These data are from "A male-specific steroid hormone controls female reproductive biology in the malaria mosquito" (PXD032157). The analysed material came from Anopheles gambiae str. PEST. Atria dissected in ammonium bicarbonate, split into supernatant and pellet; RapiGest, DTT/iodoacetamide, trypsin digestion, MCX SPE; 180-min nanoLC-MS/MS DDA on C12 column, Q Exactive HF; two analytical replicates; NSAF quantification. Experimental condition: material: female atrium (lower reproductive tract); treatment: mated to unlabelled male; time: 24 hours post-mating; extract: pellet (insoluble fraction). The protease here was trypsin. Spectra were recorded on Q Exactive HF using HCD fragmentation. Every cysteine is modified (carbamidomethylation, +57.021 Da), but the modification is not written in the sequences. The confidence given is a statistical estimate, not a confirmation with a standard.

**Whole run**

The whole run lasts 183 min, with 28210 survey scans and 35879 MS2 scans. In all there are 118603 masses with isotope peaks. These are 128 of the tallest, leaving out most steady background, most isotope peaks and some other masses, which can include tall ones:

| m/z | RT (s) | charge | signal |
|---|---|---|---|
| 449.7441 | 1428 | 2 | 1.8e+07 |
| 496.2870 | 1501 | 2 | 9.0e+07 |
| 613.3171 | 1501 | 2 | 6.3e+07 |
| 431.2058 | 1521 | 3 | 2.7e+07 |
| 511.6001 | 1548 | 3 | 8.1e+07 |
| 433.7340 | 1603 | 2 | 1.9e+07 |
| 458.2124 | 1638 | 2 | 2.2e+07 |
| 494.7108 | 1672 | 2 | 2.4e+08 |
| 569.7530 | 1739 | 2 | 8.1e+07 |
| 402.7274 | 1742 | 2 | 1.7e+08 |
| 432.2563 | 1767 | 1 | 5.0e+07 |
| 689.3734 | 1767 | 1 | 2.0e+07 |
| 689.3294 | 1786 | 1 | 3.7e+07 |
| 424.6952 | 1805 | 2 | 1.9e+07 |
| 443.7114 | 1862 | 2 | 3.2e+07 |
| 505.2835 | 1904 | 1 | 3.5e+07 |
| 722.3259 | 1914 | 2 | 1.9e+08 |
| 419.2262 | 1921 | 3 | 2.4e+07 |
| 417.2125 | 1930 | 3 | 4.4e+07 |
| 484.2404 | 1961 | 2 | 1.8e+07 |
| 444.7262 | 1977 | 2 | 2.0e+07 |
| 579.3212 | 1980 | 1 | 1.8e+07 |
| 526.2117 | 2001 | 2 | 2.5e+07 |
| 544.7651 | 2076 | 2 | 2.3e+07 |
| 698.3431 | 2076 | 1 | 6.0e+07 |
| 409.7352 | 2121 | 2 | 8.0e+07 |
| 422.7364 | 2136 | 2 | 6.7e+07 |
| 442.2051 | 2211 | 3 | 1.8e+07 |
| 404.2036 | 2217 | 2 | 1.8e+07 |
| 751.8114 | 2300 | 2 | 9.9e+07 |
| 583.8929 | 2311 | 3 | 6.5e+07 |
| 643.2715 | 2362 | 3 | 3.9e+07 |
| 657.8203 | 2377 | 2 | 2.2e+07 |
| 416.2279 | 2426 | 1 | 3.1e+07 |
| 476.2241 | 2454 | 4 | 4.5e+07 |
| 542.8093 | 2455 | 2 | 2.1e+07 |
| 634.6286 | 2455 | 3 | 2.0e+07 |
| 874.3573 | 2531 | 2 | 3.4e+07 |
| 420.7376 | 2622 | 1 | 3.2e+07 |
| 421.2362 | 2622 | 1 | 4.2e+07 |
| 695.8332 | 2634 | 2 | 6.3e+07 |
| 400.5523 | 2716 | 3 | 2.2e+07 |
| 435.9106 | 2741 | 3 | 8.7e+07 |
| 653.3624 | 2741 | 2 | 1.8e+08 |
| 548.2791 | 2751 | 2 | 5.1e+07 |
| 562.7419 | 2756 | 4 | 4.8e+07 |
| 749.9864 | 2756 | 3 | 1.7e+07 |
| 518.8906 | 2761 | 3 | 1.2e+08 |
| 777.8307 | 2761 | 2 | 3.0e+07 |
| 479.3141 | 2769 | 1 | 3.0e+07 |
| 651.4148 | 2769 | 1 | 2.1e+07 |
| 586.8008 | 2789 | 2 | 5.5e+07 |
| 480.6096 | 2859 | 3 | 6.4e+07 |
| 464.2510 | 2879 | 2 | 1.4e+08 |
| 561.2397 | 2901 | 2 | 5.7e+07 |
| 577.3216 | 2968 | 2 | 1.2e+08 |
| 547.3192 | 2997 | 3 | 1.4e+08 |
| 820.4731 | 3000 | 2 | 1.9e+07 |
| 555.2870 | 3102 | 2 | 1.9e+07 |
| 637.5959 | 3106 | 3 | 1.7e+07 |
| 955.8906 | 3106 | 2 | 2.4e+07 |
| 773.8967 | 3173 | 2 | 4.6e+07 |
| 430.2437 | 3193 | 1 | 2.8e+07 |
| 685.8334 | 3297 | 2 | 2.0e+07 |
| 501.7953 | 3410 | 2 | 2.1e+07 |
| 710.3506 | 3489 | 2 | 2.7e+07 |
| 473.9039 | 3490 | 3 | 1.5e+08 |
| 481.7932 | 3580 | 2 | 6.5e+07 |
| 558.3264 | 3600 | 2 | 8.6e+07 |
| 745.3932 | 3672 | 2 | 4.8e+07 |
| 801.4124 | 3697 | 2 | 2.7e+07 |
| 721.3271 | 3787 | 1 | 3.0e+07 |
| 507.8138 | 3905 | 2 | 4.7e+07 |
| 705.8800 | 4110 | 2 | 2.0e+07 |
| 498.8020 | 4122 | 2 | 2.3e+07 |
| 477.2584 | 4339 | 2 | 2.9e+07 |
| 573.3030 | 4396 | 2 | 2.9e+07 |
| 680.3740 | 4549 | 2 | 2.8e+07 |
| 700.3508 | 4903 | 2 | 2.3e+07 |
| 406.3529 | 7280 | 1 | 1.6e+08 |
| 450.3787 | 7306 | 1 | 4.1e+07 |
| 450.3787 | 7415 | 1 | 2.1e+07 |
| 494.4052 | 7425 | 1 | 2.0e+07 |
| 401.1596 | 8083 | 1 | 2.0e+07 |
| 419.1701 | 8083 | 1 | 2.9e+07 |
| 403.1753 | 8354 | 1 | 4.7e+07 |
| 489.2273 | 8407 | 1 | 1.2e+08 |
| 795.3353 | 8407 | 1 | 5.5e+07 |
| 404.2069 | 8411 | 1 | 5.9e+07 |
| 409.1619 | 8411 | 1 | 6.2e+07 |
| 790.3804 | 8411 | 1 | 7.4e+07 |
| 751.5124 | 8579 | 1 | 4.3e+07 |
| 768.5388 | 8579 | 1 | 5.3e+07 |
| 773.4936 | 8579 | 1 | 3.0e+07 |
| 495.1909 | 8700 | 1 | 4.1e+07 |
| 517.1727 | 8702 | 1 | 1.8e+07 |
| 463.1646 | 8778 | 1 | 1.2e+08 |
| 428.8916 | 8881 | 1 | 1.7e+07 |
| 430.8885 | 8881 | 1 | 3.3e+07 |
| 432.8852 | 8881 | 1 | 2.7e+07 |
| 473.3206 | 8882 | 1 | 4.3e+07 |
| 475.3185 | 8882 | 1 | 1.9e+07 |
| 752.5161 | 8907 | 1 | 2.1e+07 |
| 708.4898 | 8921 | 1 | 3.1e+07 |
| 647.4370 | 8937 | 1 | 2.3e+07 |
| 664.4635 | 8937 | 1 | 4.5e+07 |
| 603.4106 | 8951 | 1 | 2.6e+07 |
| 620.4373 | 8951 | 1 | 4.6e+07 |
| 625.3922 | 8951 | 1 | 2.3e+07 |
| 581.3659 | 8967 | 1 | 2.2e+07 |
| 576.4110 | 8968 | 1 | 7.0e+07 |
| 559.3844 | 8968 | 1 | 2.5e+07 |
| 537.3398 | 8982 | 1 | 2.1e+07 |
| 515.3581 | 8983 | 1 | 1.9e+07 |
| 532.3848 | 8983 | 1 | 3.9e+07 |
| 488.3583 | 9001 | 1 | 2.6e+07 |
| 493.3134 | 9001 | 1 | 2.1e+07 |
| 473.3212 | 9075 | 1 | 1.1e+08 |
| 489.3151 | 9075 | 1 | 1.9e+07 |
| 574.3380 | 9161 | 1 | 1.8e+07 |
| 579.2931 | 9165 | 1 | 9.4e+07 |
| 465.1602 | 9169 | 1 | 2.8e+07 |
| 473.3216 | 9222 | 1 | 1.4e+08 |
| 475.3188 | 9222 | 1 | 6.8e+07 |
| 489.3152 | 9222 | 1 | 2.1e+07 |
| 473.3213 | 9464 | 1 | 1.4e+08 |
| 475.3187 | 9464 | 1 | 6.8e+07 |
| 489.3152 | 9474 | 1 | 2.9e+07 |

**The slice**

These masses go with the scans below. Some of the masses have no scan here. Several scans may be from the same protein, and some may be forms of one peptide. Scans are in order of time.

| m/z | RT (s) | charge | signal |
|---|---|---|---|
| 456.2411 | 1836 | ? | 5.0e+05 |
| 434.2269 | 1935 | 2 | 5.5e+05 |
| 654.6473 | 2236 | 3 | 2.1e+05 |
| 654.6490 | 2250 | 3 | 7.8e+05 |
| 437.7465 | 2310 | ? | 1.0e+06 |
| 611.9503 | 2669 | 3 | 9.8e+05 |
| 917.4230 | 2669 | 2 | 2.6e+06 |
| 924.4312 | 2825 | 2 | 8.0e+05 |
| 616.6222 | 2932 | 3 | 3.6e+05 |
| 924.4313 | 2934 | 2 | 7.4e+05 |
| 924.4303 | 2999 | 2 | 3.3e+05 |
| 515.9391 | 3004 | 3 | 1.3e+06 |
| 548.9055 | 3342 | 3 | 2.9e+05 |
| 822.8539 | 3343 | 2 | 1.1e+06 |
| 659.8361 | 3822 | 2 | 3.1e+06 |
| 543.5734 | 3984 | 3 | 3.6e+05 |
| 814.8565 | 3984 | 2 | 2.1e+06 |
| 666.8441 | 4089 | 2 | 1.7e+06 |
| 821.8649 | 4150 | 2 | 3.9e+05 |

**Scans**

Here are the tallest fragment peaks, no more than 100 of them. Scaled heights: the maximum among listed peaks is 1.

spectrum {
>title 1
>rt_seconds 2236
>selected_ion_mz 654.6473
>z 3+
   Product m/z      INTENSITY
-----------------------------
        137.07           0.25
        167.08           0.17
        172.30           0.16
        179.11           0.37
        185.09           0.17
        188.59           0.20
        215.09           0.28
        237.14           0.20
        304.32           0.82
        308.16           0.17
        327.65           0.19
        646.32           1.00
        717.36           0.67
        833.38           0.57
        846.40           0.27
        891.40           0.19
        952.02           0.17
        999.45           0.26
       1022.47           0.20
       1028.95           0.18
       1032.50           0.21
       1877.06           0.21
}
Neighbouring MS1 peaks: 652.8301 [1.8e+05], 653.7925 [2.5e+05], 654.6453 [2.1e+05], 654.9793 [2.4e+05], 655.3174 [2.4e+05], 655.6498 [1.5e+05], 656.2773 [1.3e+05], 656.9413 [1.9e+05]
Proposed sequence: KTSCTSPAPSVEAPECIK
Certainty: 0.90
Protein: AGAP003340-PA (5667483, A7UTC3)
What each peak is:
167.08 int. SP-H2O
185.09 int. SP
646.32 y5
717.36 y6
833.38 b8
846.40 y7
999.45 b10-H2O
1032.50 y9

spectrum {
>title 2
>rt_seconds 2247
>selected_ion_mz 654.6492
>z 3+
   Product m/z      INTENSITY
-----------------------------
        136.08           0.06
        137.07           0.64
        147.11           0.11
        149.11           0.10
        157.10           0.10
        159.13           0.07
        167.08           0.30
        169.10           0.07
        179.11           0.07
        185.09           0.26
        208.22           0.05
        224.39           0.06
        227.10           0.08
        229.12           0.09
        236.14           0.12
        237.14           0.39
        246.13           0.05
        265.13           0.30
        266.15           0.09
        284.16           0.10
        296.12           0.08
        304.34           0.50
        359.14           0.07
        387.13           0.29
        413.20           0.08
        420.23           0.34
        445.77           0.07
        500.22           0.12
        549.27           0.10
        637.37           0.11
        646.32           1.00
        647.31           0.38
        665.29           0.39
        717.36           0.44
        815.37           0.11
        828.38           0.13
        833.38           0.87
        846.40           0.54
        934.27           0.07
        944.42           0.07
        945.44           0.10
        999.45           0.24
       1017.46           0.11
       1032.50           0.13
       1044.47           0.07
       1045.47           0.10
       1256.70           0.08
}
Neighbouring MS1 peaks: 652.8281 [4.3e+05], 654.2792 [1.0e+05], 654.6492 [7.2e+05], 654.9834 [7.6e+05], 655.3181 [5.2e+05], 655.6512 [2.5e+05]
Same precursor as scan 1 and at about the same time. The peaks in common include scan 1's b8, y5, y6, y7 and y9.
Proposed sequence: KTSCTSPAPSVEAPECIK
Certainty: 0.99
Protein: AGAP003340-PA (5667483, A7UTC3)
What each peak is:
147.11 y1
157.10 int. SP-CO
167.08 int. SP-H2O
169.10 int. PA
185.09 int. SP
227.10 int. PE
229.12 int. VE
266.15 int. PAP
284.16 int. PSV
387.13 int. PEC
413.20 int. PSVE
420.23 y3
549.27 y4
646.32 y5
665.29 b6
717.36 y6
815.37 b8-H2O
828.38 y7-H2O
833.38 b8
846.40 y7
999.45 b10-H2O
1017.46 b10
1032.50 y9

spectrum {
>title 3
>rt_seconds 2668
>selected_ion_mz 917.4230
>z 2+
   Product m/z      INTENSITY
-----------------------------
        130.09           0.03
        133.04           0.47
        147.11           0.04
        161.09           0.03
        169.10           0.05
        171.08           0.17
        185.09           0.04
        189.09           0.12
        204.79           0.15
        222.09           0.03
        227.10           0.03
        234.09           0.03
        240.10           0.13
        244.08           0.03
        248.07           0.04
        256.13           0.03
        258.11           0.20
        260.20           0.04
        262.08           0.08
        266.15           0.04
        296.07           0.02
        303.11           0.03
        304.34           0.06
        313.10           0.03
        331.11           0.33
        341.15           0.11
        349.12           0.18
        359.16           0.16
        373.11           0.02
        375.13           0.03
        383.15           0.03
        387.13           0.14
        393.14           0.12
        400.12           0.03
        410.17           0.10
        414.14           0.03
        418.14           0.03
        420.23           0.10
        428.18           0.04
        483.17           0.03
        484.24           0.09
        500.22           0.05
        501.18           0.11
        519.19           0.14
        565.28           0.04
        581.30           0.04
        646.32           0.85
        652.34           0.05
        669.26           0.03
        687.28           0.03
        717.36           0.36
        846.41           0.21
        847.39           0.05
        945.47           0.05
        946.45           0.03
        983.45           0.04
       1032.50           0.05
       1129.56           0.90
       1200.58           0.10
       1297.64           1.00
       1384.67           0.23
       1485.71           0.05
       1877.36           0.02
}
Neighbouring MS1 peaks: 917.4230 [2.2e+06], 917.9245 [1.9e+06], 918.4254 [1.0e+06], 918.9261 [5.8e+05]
Relative to scan 1, this peptide measures about 128.09 Da lighter. Recurring here: scan 1's y5, y6, y7 and y9.
Proposed sequence: TSCTSPAPSVEAPECIK
Certainty: 0.99
Protein: AGAP003340-PA (5667483, A7UTC3)
What each peak is:
130.09 y1-NH3
133.04 immonium C(cam)
147.11 y1
161.09 a2
169.10 int. PA
171.08 b2-H2O
185.09 int. SP
189.09 b2
227.10 int. PE
234.09 int. CT-CO
244.08 int. CT-H2O
248.07 int. SC
256.13 int. SPA
260.20 y2
262.08 int. CT
266.15 int. PAP
331.11 b3-H2O
349.12 b3
387.13 int. PEC
420.23 y3
484.24 int. PSVEA
500.22 int. PECI
519.19 b5-H2O
565.28 y10^2
646.32 y5
687.28 b7-H2O
717.36 y6
846.41 y7
945.47 y8
1032.50 y9
1129.56 y10
1200.58 y11
1297.64 y12
1384.67 y13
1485.71 y14

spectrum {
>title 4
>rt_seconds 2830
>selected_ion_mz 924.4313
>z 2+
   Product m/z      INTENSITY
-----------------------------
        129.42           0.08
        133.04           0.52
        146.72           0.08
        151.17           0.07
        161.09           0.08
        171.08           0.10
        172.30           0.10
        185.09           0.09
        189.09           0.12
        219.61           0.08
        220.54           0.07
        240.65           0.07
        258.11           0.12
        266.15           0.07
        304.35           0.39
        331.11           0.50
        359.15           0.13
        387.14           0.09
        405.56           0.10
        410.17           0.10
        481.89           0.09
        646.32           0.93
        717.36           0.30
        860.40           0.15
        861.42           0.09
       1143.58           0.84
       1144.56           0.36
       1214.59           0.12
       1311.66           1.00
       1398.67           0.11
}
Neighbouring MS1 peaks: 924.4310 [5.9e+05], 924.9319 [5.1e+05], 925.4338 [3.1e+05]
Relative to scan 3, this peptide measures about 14.02 Da heavier. The peaks in common include scan 3's b2, y5 and y6. Moved by the same mass: that scan's y10 to 1143.58, y11 to 1214.59, y12 to 1311.66, y13 to 1398.67.
Proposed sequence: TSCTSPAPSVE(+14.02)APECIK
Certainty: 0.85
Protein: AGAP003340-PA (5667483, A7UTC3)
What each peak is:
133.04 immonium C(cam)
161.09 a2
171.08 b2-H2O
185.09 int. SP
189.09 b2
266.15 int. PAP
331.11 b3-H2O
387.14 int. PEC
646.32 y5
717.36 y6
860.40 y7
1143.58 y10
1214.59 y11
1311.66 y12
1398.67 y13

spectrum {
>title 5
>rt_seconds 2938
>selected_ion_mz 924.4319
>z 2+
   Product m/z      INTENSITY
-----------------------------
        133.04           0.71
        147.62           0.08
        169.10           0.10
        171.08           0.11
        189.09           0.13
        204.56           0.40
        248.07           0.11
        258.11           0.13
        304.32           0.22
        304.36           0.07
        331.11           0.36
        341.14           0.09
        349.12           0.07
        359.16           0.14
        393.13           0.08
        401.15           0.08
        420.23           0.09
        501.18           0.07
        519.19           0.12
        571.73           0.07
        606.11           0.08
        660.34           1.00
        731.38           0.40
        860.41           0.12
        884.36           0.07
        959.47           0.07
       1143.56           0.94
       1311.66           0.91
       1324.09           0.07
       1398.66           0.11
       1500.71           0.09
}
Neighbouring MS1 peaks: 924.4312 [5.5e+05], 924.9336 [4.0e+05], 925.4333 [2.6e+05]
Same precursor as scan 4, but 2 min later. A modification may sit on another residue here, which would move the fragments between the two sites. The peaks in common include that scan's b2, y7, y10 and y12.
Proposed sequence: TSCTSPAPSVEAPE(+14.02)CIK
Certainty: 0.85
Protein: AGAP003340-PA (5667483, A7UTC3)
What each peak is:
133.04 immonium C(cam)
169.10 int. PA
171.08 b2-H2O
189.09 b2
248.07 int. SC
331.11 b3-H2O
349.12 b3
401.15 int. PE(+14.02)C
420.23 y3
519.19 b5-H2O
660.34 y5
731.38 y6
860.41 y7
959.47 y8
1143.56 y10
1311.66 y12

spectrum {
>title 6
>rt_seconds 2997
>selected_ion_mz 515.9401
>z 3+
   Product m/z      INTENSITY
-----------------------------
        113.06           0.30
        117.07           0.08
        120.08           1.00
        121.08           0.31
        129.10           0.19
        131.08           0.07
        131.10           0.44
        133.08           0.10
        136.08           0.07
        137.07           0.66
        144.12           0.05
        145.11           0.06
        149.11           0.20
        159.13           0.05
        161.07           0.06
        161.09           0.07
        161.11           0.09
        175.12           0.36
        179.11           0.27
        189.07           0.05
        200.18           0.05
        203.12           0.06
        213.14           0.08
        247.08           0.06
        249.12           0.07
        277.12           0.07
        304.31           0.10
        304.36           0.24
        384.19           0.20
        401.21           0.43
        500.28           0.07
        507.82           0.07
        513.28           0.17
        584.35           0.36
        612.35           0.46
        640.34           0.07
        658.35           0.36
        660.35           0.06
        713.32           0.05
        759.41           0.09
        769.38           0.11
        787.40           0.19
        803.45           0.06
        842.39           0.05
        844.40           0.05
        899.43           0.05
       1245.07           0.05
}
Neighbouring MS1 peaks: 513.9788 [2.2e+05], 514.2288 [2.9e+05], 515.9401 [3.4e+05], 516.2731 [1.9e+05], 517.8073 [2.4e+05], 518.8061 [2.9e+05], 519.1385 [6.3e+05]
Proposed sequence: ARDLGVFEGTVPER
Certainty: 0.99
Protein: AGAP003340-PA (5667483, A7UTC3)
What each peak is:
120.08 immonium F
175.12 y1
249.12 int. FE-CO
277.12 int. FE
384.19 y3-NH3
401.21 y3
500.28 y4
513.28 b5
584.35 a6
612.35 b6
640.34 y6-H2O
658.35 y6
759.41 b7
769.38 y7-H2O
787.40 y7

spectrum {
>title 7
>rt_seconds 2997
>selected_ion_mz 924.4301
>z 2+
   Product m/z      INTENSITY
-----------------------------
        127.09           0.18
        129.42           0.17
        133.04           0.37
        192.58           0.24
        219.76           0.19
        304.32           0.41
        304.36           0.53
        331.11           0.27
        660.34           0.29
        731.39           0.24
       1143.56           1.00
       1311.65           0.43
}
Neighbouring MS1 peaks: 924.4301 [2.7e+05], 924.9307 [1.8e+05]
Proposed sequence: TSCTSPAPSVEAPE(+14.02)CIK
Certainty: 0.35
Protein: AGAP003340-PA (5667483, A7UTC3), if the peptide is right
What each peak is:
133.04 immonium C(cam)
331.11 b3-H2O
660.34 y5
731.39 y6
1143.56 y10
1311.65 y12

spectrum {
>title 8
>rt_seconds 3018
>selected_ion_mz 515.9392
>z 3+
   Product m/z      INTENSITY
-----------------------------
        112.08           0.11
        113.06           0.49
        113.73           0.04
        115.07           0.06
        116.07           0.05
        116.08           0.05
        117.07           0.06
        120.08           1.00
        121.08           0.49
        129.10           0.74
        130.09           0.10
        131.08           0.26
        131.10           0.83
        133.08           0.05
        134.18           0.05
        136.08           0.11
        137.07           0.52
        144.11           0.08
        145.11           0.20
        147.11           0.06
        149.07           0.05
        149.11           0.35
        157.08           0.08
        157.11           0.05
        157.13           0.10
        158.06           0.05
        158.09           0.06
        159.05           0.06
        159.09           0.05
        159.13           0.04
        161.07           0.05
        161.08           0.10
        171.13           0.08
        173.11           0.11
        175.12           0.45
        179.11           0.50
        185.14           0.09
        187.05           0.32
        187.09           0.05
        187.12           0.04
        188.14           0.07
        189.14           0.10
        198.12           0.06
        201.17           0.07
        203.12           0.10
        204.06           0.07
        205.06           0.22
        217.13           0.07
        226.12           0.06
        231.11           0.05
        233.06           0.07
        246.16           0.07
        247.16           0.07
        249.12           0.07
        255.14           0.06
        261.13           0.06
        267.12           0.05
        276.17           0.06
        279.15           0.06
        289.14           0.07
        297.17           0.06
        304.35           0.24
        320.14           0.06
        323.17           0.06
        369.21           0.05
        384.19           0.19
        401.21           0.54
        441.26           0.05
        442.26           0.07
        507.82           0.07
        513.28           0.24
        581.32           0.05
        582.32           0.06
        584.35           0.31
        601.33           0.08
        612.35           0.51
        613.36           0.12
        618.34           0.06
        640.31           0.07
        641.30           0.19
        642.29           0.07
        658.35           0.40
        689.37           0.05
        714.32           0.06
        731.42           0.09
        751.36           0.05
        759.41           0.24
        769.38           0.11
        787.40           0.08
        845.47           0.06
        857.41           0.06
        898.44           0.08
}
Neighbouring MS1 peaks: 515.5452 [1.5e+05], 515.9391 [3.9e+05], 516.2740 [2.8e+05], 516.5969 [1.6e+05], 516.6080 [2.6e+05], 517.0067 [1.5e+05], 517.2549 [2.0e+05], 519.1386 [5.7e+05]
Same precursor as scan 6 and at about the same time. Recurring here: scan 6's b5, b6, b7, y1, y3, y6 and y7.
Proposed sequence: ARDLGVFEGTVPER
Certainty: 0.99
Protein: AGAP003340-PA (5667483, A7UTC3)
What each peak is:
120.08 immonium F
158.09 y1-NH3
175.12 y1
384.19 y3-NH3
401.21 y3
513.28 b5
584.35 a6
601.33 y5
612.35 b6
658.35 y6
731.42 a7
759.41 b7
769.38 y7-H2O
787.40 y7

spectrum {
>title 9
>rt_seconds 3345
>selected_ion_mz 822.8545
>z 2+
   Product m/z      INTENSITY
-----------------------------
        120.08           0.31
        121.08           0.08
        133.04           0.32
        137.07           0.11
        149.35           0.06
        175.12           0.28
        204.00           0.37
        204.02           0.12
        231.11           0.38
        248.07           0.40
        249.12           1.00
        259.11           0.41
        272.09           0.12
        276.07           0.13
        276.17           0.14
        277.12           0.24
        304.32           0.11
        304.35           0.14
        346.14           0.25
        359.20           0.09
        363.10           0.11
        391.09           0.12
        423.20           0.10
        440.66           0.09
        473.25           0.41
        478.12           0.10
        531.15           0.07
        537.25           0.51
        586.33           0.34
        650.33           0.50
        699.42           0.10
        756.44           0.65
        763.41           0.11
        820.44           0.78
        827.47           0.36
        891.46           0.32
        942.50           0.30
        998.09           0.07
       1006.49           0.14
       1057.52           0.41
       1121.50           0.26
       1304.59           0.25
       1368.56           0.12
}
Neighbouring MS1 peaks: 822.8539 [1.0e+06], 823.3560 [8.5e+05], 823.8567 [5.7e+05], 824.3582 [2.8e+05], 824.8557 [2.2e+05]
Proposed sequence: EFSCDDAGLLNM(+15.99)TR
Certainty: 0.99
Protein: AGAP003340-PA (5667483, A7UTC3)
What each peak is:
120.08 immonium F
133.04 immonium C(cam)
175.12 y1
248.07 int. SC
249.12 a2
259.11 b2-H2O
276.07 int. CD
276.17 y2
277.12 b2
346.14 b3-H2O
359.20 y3-CH4SO
363.10 int. SCD
391.09 int. CDD
423.20 y3
473.25 y4-CH4SO
478.12 int. SCDD
537.25 y4
586.33 y5-CH4SO
650.33 y5
699.42 y6-CH4SO
756.44 y7-CH4SO
763.41 y6
820.44 y7
827.47 y8-CH4SO
891.46 y8
942.50 y9-CH4SO
1006.49 y9
1057.52 y10-CH4SO
1304.59 y12-CH4SO

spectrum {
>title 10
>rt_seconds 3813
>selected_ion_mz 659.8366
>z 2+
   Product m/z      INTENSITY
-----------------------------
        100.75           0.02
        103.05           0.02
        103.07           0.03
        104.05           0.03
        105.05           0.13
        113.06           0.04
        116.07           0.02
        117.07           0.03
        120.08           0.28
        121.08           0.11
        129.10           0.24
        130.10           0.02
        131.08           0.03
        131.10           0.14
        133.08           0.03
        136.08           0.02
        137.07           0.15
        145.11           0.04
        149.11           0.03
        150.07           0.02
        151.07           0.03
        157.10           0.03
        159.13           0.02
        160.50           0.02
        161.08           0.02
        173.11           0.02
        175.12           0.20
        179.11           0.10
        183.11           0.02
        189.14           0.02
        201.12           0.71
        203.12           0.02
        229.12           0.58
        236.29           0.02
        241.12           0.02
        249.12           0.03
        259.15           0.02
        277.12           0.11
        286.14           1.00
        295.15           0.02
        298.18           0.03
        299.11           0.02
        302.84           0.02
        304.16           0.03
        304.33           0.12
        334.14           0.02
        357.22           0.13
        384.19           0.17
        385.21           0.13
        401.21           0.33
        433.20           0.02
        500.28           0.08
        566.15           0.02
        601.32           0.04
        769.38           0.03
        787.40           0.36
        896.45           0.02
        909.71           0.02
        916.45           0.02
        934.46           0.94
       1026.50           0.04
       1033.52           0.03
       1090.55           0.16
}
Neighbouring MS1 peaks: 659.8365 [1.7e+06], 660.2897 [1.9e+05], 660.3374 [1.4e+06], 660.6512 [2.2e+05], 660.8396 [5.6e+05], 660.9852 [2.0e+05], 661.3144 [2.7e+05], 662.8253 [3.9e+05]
Against scan 8, this peptide measures about 227.14 Da lighter. The peaks in common include scan 8's y1, y3 and y7. Shifted by that mass: scan 8's b5 to 286.14 (b3 here), b6 to 385.21 (b4 here).
Proposed sequence: DLGVFEGTVPER
Certainty: 0.99
Protein: AGAP003340-PA (5667483, A7UTC3)
What each peak is:
120.08 immonium F
129.10 int. GV-CO
157.10 int. GV
175.12 y1
201.12 a2
229.12 b2
249.12 int. FE-CO
277.12 int. FE
286.14 b3
298.18 int. TVP
304.16 y2
334.14 int. FEG
357.22 a4
384.19 y3-NH3
385.21 b4
401.21 y3
500.28 y4
769.38 y7-H2O
787.40 y7
916.45 y8-H2O
934.46 y8
1090.55 y10

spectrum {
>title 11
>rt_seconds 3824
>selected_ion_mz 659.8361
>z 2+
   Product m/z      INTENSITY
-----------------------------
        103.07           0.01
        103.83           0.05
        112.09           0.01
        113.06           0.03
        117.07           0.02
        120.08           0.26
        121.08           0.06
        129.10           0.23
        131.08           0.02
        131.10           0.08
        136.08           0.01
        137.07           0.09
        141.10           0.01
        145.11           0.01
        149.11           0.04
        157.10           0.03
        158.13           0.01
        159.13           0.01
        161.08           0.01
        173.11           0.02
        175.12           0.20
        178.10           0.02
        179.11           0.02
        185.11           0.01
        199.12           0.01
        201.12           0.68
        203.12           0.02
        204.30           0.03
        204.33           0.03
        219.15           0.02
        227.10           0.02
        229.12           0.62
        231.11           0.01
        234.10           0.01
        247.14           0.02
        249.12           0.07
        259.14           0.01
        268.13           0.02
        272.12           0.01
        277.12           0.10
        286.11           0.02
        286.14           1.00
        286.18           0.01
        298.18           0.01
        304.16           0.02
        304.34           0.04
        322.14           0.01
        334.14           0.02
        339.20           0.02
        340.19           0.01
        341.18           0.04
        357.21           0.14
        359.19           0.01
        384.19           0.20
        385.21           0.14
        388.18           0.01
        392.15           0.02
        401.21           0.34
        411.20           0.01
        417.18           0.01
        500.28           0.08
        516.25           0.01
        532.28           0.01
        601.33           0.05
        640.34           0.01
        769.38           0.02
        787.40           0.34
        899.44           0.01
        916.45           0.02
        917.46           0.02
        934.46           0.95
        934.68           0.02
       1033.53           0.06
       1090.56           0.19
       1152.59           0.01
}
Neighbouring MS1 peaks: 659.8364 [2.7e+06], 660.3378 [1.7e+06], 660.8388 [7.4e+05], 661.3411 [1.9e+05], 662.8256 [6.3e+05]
The same precursor as scan 10 and at about the same time. Recurring here: that scan's b4, y1, y2, y3, y4, y7, y8 and y10.
Proposed sequence: DLGVFEGTVPER
Certainty: 0.99
Protein: AGAP003340-PA (5667483, A7UTC3)
What each peak is:
112.09 immonium R-NH3
120.08 immonium F
129.10 int. GV-CO
157.10 int. GV
175.12 y1
201.12 a2
219.15 int. VF-CO
227.10 int. PE
229.12 b2
247.14 int. VF
249.12 int. FE-CO
268.13 b3-H2O
277.12 int. FE
286.14 b3
298.18 int. TVP
304.16 y2
334.14 int. FEG
357.21 a4
384.19 y3-NH3
385.21 b4
401.21 y3
500.28 y4
532.28 b5
601.33 y5
640.34 y6-H2O
769.38 y7-H2O
787.40 y7
916.45 y8-H2O
917.46 y8-H2O 13C
934.46 y8
1033.53 y9
1090.56 y10

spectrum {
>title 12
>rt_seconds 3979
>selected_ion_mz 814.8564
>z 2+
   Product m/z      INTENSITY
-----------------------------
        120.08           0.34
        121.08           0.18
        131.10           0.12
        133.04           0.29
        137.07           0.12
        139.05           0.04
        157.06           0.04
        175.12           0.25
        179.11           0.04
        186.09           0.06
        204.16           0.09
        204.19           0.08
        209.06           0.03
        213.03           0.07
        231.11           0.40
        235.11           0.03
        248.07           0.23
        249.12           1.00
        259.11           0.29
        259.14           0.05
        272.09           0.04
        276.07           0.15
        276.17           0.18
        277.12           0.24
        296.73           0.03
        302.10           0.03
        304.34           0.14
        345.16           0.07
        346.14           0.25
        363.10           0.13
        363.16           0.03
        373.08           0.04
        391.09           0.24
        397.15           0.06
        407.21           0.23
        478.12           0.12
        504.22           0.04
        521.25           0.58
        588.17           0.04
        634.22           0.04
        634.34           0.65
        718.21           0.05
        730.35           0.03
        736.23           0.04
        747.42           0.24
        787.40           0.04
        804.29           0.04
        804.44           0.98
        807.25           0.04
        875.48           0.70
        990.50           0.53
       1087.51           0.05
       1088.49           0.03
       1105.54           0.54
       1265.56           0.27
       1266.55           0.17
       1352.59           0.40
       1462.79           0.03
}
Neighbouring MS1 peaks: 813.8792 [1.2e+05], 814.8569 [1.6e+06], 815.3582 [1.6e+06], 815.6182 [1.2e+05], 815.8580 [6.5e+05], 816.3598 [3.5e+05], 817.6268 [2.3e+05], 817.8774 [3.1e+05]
Relative to scan 9, this peptide measures about 16.00 Da lighter. Recurring here: that scan's b2, y1 and y2. Moved by the same mass: scan 9's y3 to 407.21, y4 to 521.25, y5 to 634.34, y6 to 747.42, y7 to 804.44.
Proposed sequence: EFSCDDAGLLNMTR
Certainty: 0.99
Protein: AGAP003340-PA (5667483, A7UTC3)
What each peak is:
120.08 immonium F
133.04 immonium C(cam)
175.12 y1
235.11 int. FS
248.07 int. SC
249.12 a2
259.11 b2-H2O
259.14 y2-NH3
276.07 int. CD
276.17 y2
277.12 b2
302.10 int. DDA
346.14 b3-H2O
363.10 int. SCD
391.09 int. CDD
407.21 y3
478.12 int. SCDD
504.22 y4-NH3
521.25 y4
634.34 y5
736.23 b6-H2O
747.42 y6
787.40 y7-NH3
804.44 y7
875.48 y8
990.50 y9
1087.51 y10-H2O
1088.49 y10-NH3
1105.54 y10
1265.56 y11
1352.59 y12

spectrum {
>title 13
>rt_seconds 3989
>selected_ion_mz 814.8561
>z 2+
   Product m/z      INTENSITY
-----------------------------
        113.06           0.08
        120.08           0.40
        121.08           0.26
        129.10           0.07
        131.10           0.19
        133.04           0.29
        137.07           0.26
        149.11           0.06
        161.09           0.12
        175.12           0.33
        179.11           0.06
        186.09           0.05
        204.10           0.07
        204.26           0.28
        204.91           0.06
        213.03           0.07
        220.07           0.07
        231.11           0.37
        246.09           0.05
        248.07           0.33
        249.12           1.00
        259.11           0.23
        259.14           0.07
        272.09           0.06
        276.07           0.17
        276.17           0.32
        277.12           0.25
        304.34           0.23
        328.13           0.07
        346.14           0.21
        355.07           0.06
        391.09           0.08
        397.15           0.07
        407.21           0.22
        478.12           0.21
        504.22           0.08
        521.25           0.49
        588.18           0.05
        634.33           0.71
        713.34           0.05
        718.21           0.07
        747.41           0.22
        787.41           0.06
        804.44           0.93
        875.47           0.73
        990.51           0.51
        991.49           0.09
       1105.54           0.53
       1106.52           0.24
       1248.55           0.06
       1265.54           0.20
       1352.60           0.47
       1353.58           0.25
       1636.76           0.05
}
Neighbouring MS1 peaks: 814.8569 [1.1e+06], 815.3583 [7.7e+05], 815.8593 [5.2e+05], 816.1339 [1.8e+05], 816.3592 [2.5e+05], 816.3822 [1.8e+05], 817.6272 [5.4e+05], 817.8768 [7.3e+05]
The same precursor as scan 12 and at about the same time. Shared peaks include scan 12's y5, y6, y7, y8, y9, y10, y11 and y12.
Proposed sequence: EFSCDDAGLLNMTR
Certainty: 0.99
Protein: AGAP003340-PA (5667483, A7UTC3)
What each peak is:
120.08 immonium F
133.04 immonium C(cam)
175.12 y1
220.07 int. SC-CO
246.09 int. NM
248.07 int. SC
249.12 a2
259.11 b2-H2O
259.14 y2-NH3
276.07 int. CD
276.17 y2
277.12 b2
346.14 b3-H2O
391.09 int. CDD
407.21 y3
478.12 int. SCDD
504.22 y4-NH3
521.25 y4
634.33 y5
747.41 y6
787.41 y7-NH3
804.44 y7
875.47 y8
990.51 y9
1105.54 y10
1248.55 y11-NH3
1265.54 y11
1352.60 y12

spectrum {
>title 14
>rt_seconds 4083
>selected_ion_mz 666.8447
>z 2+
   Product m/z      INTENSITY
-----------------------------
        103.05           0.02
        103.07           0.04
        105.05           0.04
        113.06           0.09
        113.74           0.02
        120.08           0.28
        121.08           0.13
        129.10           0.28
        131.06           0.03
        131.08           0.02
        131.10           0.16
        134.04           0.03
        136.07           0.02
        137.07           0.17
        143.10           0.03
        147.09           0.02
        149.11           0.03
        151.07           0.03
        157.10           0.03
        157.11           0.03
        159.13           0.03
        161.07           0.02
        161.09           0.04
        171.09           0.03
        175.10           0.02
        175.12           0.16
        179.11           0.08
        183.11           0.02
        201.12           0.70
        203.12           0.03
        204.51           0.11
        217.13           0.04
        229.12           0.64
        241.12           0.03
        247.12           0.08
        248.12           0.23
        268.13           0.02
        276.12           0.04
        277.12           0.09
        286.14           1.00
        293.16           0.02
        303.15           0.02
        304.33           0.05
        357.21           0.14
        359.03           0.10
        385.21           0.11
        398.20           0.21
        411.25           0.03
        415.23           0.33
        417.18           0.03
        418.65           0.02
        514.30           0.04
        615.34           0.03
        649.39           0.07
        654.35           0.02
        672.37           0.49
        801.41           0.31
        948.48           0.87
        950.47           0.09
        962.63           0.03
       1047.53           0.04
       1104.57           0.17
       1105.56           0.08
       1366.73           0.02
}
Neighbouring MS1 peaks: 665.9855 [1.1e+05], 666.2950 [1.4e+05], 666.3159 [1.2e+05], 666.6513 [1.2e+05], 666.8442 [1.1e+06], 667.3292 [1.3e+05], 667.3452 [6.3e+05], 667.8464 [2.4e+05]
Relative to scan 10, the neutral mass is about 14.02 Da heavier. The peaks in common include scan 10's b2, b3, b4 and y1. Shifted by that mass: scan 10's y3 to 415.23, y4 to 514.30, y7 to 801.41, y8 to 948.48, y10 to 1104.57.
Proposed sequence: DLGVFEGTVPE(+14.02)R
Certainty: 0.90
Protein: AGAP003340-PA (5667483, A7UTC3)
What each peak is:
120.08 immonium F
129.10 int. GV-CO
157.10 int. GV
157.11 y1-H2O
175.12 y1
201.12 a2
229.12 b2
241.12 int. PE(+14.02)
268.13 b3-H2O
277.12 int. FE
286.14 b3
357.21 a4
385.21 b4
398.20 y3-NH3
415.23 y3
514.30 y4
615.34 y5
654.35 y6-H2O
672.37 y6
801.41 y7
948.48 y8
1104.57 y10

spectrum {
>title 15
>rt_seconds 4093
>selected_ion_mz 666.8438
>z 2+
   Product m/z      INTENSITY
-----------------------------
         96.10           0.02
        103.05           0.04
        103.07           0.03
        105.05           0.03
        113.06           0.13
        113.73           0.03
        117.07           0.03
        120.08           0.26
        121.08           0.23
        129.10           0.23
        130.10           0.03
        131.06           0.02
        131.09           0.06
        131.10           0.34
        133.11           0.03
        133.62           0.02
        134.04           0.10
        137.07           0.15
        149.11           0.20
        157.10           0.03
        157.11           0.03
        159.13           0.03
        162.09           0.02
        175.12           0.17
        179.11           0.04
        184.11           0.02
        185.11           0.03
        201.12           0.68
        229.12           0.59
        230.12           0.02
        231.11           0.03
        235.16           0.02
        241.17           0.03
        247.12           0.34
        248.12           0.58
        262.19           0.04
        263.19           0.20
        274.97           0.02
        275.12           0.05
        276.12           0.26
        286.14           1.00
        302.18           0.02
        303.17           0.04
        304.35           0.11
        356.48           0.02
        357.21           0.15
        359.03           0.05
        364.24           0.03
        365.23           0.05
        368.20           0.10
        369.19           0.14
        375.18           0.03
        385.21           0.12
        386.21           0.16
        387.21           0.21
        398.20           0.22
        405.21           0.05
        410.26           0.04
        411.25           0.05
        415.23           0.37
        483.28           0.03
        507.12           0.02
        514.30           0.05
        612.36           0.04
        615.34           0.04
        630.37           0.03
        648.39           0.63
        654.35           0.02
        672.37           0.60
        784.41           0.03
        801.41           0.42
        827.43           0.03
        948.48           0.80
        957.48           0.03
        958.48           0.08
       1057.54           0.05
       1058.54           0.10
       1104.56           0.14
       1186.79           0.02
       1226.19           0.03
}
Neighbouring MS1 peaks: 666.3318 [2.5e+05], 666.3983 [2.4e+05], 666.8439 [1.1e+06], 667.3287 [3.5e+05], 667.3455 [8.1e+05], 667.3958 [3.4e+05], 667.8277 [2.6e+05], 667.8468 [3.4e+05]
The same precursor as scan 14 and at about the same time. The peaks in common include scan 14's b3, b4, y1, y3, y4, y6, y7 and y8.
Proposed sequence: DLGVFEGTVPE(+14.02)R
Certainty: 0.90
Protein: AGAP003340-PA (5667483, A7UTC3)
What each peak is:
120.08 immonium F
129.10 int. GV-CO
157.10 int. GV
175.12 y1
201.12 a2
229.12 b2
286.14 b3
357.21 a4
385.21 b4
398.20 y3-NH3
415.23 y3
514.30 y4
654.35 y6-H2O
672.37 y6
801.41 y7
948.48 y8

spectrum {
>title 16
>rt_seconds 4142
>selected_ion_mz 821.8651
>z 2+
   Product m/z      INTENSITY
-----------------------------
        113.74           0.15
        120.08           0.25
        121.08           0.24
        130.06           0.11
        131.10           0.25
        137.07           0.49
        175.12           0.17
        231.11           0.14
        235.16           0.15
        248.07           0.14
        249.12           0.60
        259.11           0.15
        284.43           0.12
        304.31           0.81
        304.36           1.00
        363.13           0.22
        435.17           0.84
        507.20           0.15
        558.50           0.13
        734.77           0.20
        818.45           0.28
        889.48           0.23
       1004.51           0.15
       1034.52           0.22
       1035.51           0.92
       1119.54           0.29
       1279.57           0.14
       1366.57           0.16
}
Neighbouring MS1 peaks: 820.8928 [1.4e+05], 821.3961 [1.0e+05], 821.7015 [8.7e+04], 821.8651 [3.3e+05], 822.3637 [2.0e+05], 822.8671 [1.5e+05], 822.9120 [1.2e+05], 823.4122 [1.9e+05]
Proposed sequence: unassigned

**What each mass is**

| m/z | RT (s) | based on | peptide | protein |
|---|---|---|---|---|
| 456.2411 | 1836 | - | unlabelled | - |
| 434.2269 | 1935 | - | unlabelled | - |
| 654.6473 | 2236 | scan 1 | KTSCTSPAPSVEAPECIK | AGAP003340-PA (A7UTC3) |
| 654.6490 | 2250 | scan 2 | KTSCTSPAPSVEAPECIK | AGAP003340-PA (A7UTC3) |
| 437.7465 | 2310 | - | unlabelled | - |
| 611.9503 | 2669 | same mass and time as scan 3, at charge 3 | TSCTSPAPSVEAPECIK | AGAP003340-PA (A7UTC3) |
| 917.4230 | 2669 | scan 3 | TSCTSPAPSVEAPECIK | AGAP003340-PA (A7UTC3) |
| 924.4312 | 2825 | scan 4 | TSCTSPAPSVE(+14.02)APECIK | AGAP003340-PA (A7UTC3) |
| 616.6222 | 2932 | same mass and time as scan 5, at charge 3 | TSCTSPAPSVEAPE(+14.02)CIK | AGAP003340-PA (A7UTC3) |
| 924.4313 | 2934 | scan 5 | TSCTSPAPSVEAPE(+14.02)CIK | AGAP003340-PA (A7UTC3) |
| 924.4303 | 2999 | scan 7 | TSCTSPAPSVEAPE(+14.02)CIK (only a guess) | AGAP003340-PA (A7UTC3), if the peptide is right |
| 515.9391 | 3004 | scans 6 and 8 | ARDLGVFEGTVPER | AGAP003340-PA (A7UTC3) |
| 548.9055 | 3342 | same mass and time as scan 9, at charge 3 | EFSCDDAGLLNM(+15.99)TR | AGAP003340-PA (A7UTC3) |
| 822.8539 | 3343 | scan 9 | EFSCDDAGLLNM(+15.99)TR | AGAP003340-PA (A7UTC3) |
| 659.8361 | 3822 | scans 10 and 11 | DLGVFEGTVPER | AGAP003340-PA (A7UTC3) |
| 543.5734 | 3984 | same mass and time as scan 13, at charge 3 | EFSCDDAGLLNMTR | AGAP003340-PA (A7UTC3) |
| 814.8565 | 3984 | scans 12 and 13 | EFSCDDAGLLNMTR | AGAP003340-PA (A7UTC3) |
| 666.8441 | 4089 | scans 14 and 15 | DLGVFEGTVPE(+14.02)R | AGAP003340-PA (A7UTC3) |
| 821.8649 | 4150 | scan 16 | unlabelled | - |

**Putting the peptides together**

- Scans 1, 2, 3, 4, 5, 6, 8, 9, 10, 11, 12, 13, 14 and 15: 5 peptides of AGAP003340-PA (5667483, A7UTC3). These scans cover residues 46-59, 79-92 and 101-118 of its 185 residues. Scan 7 may belong here too.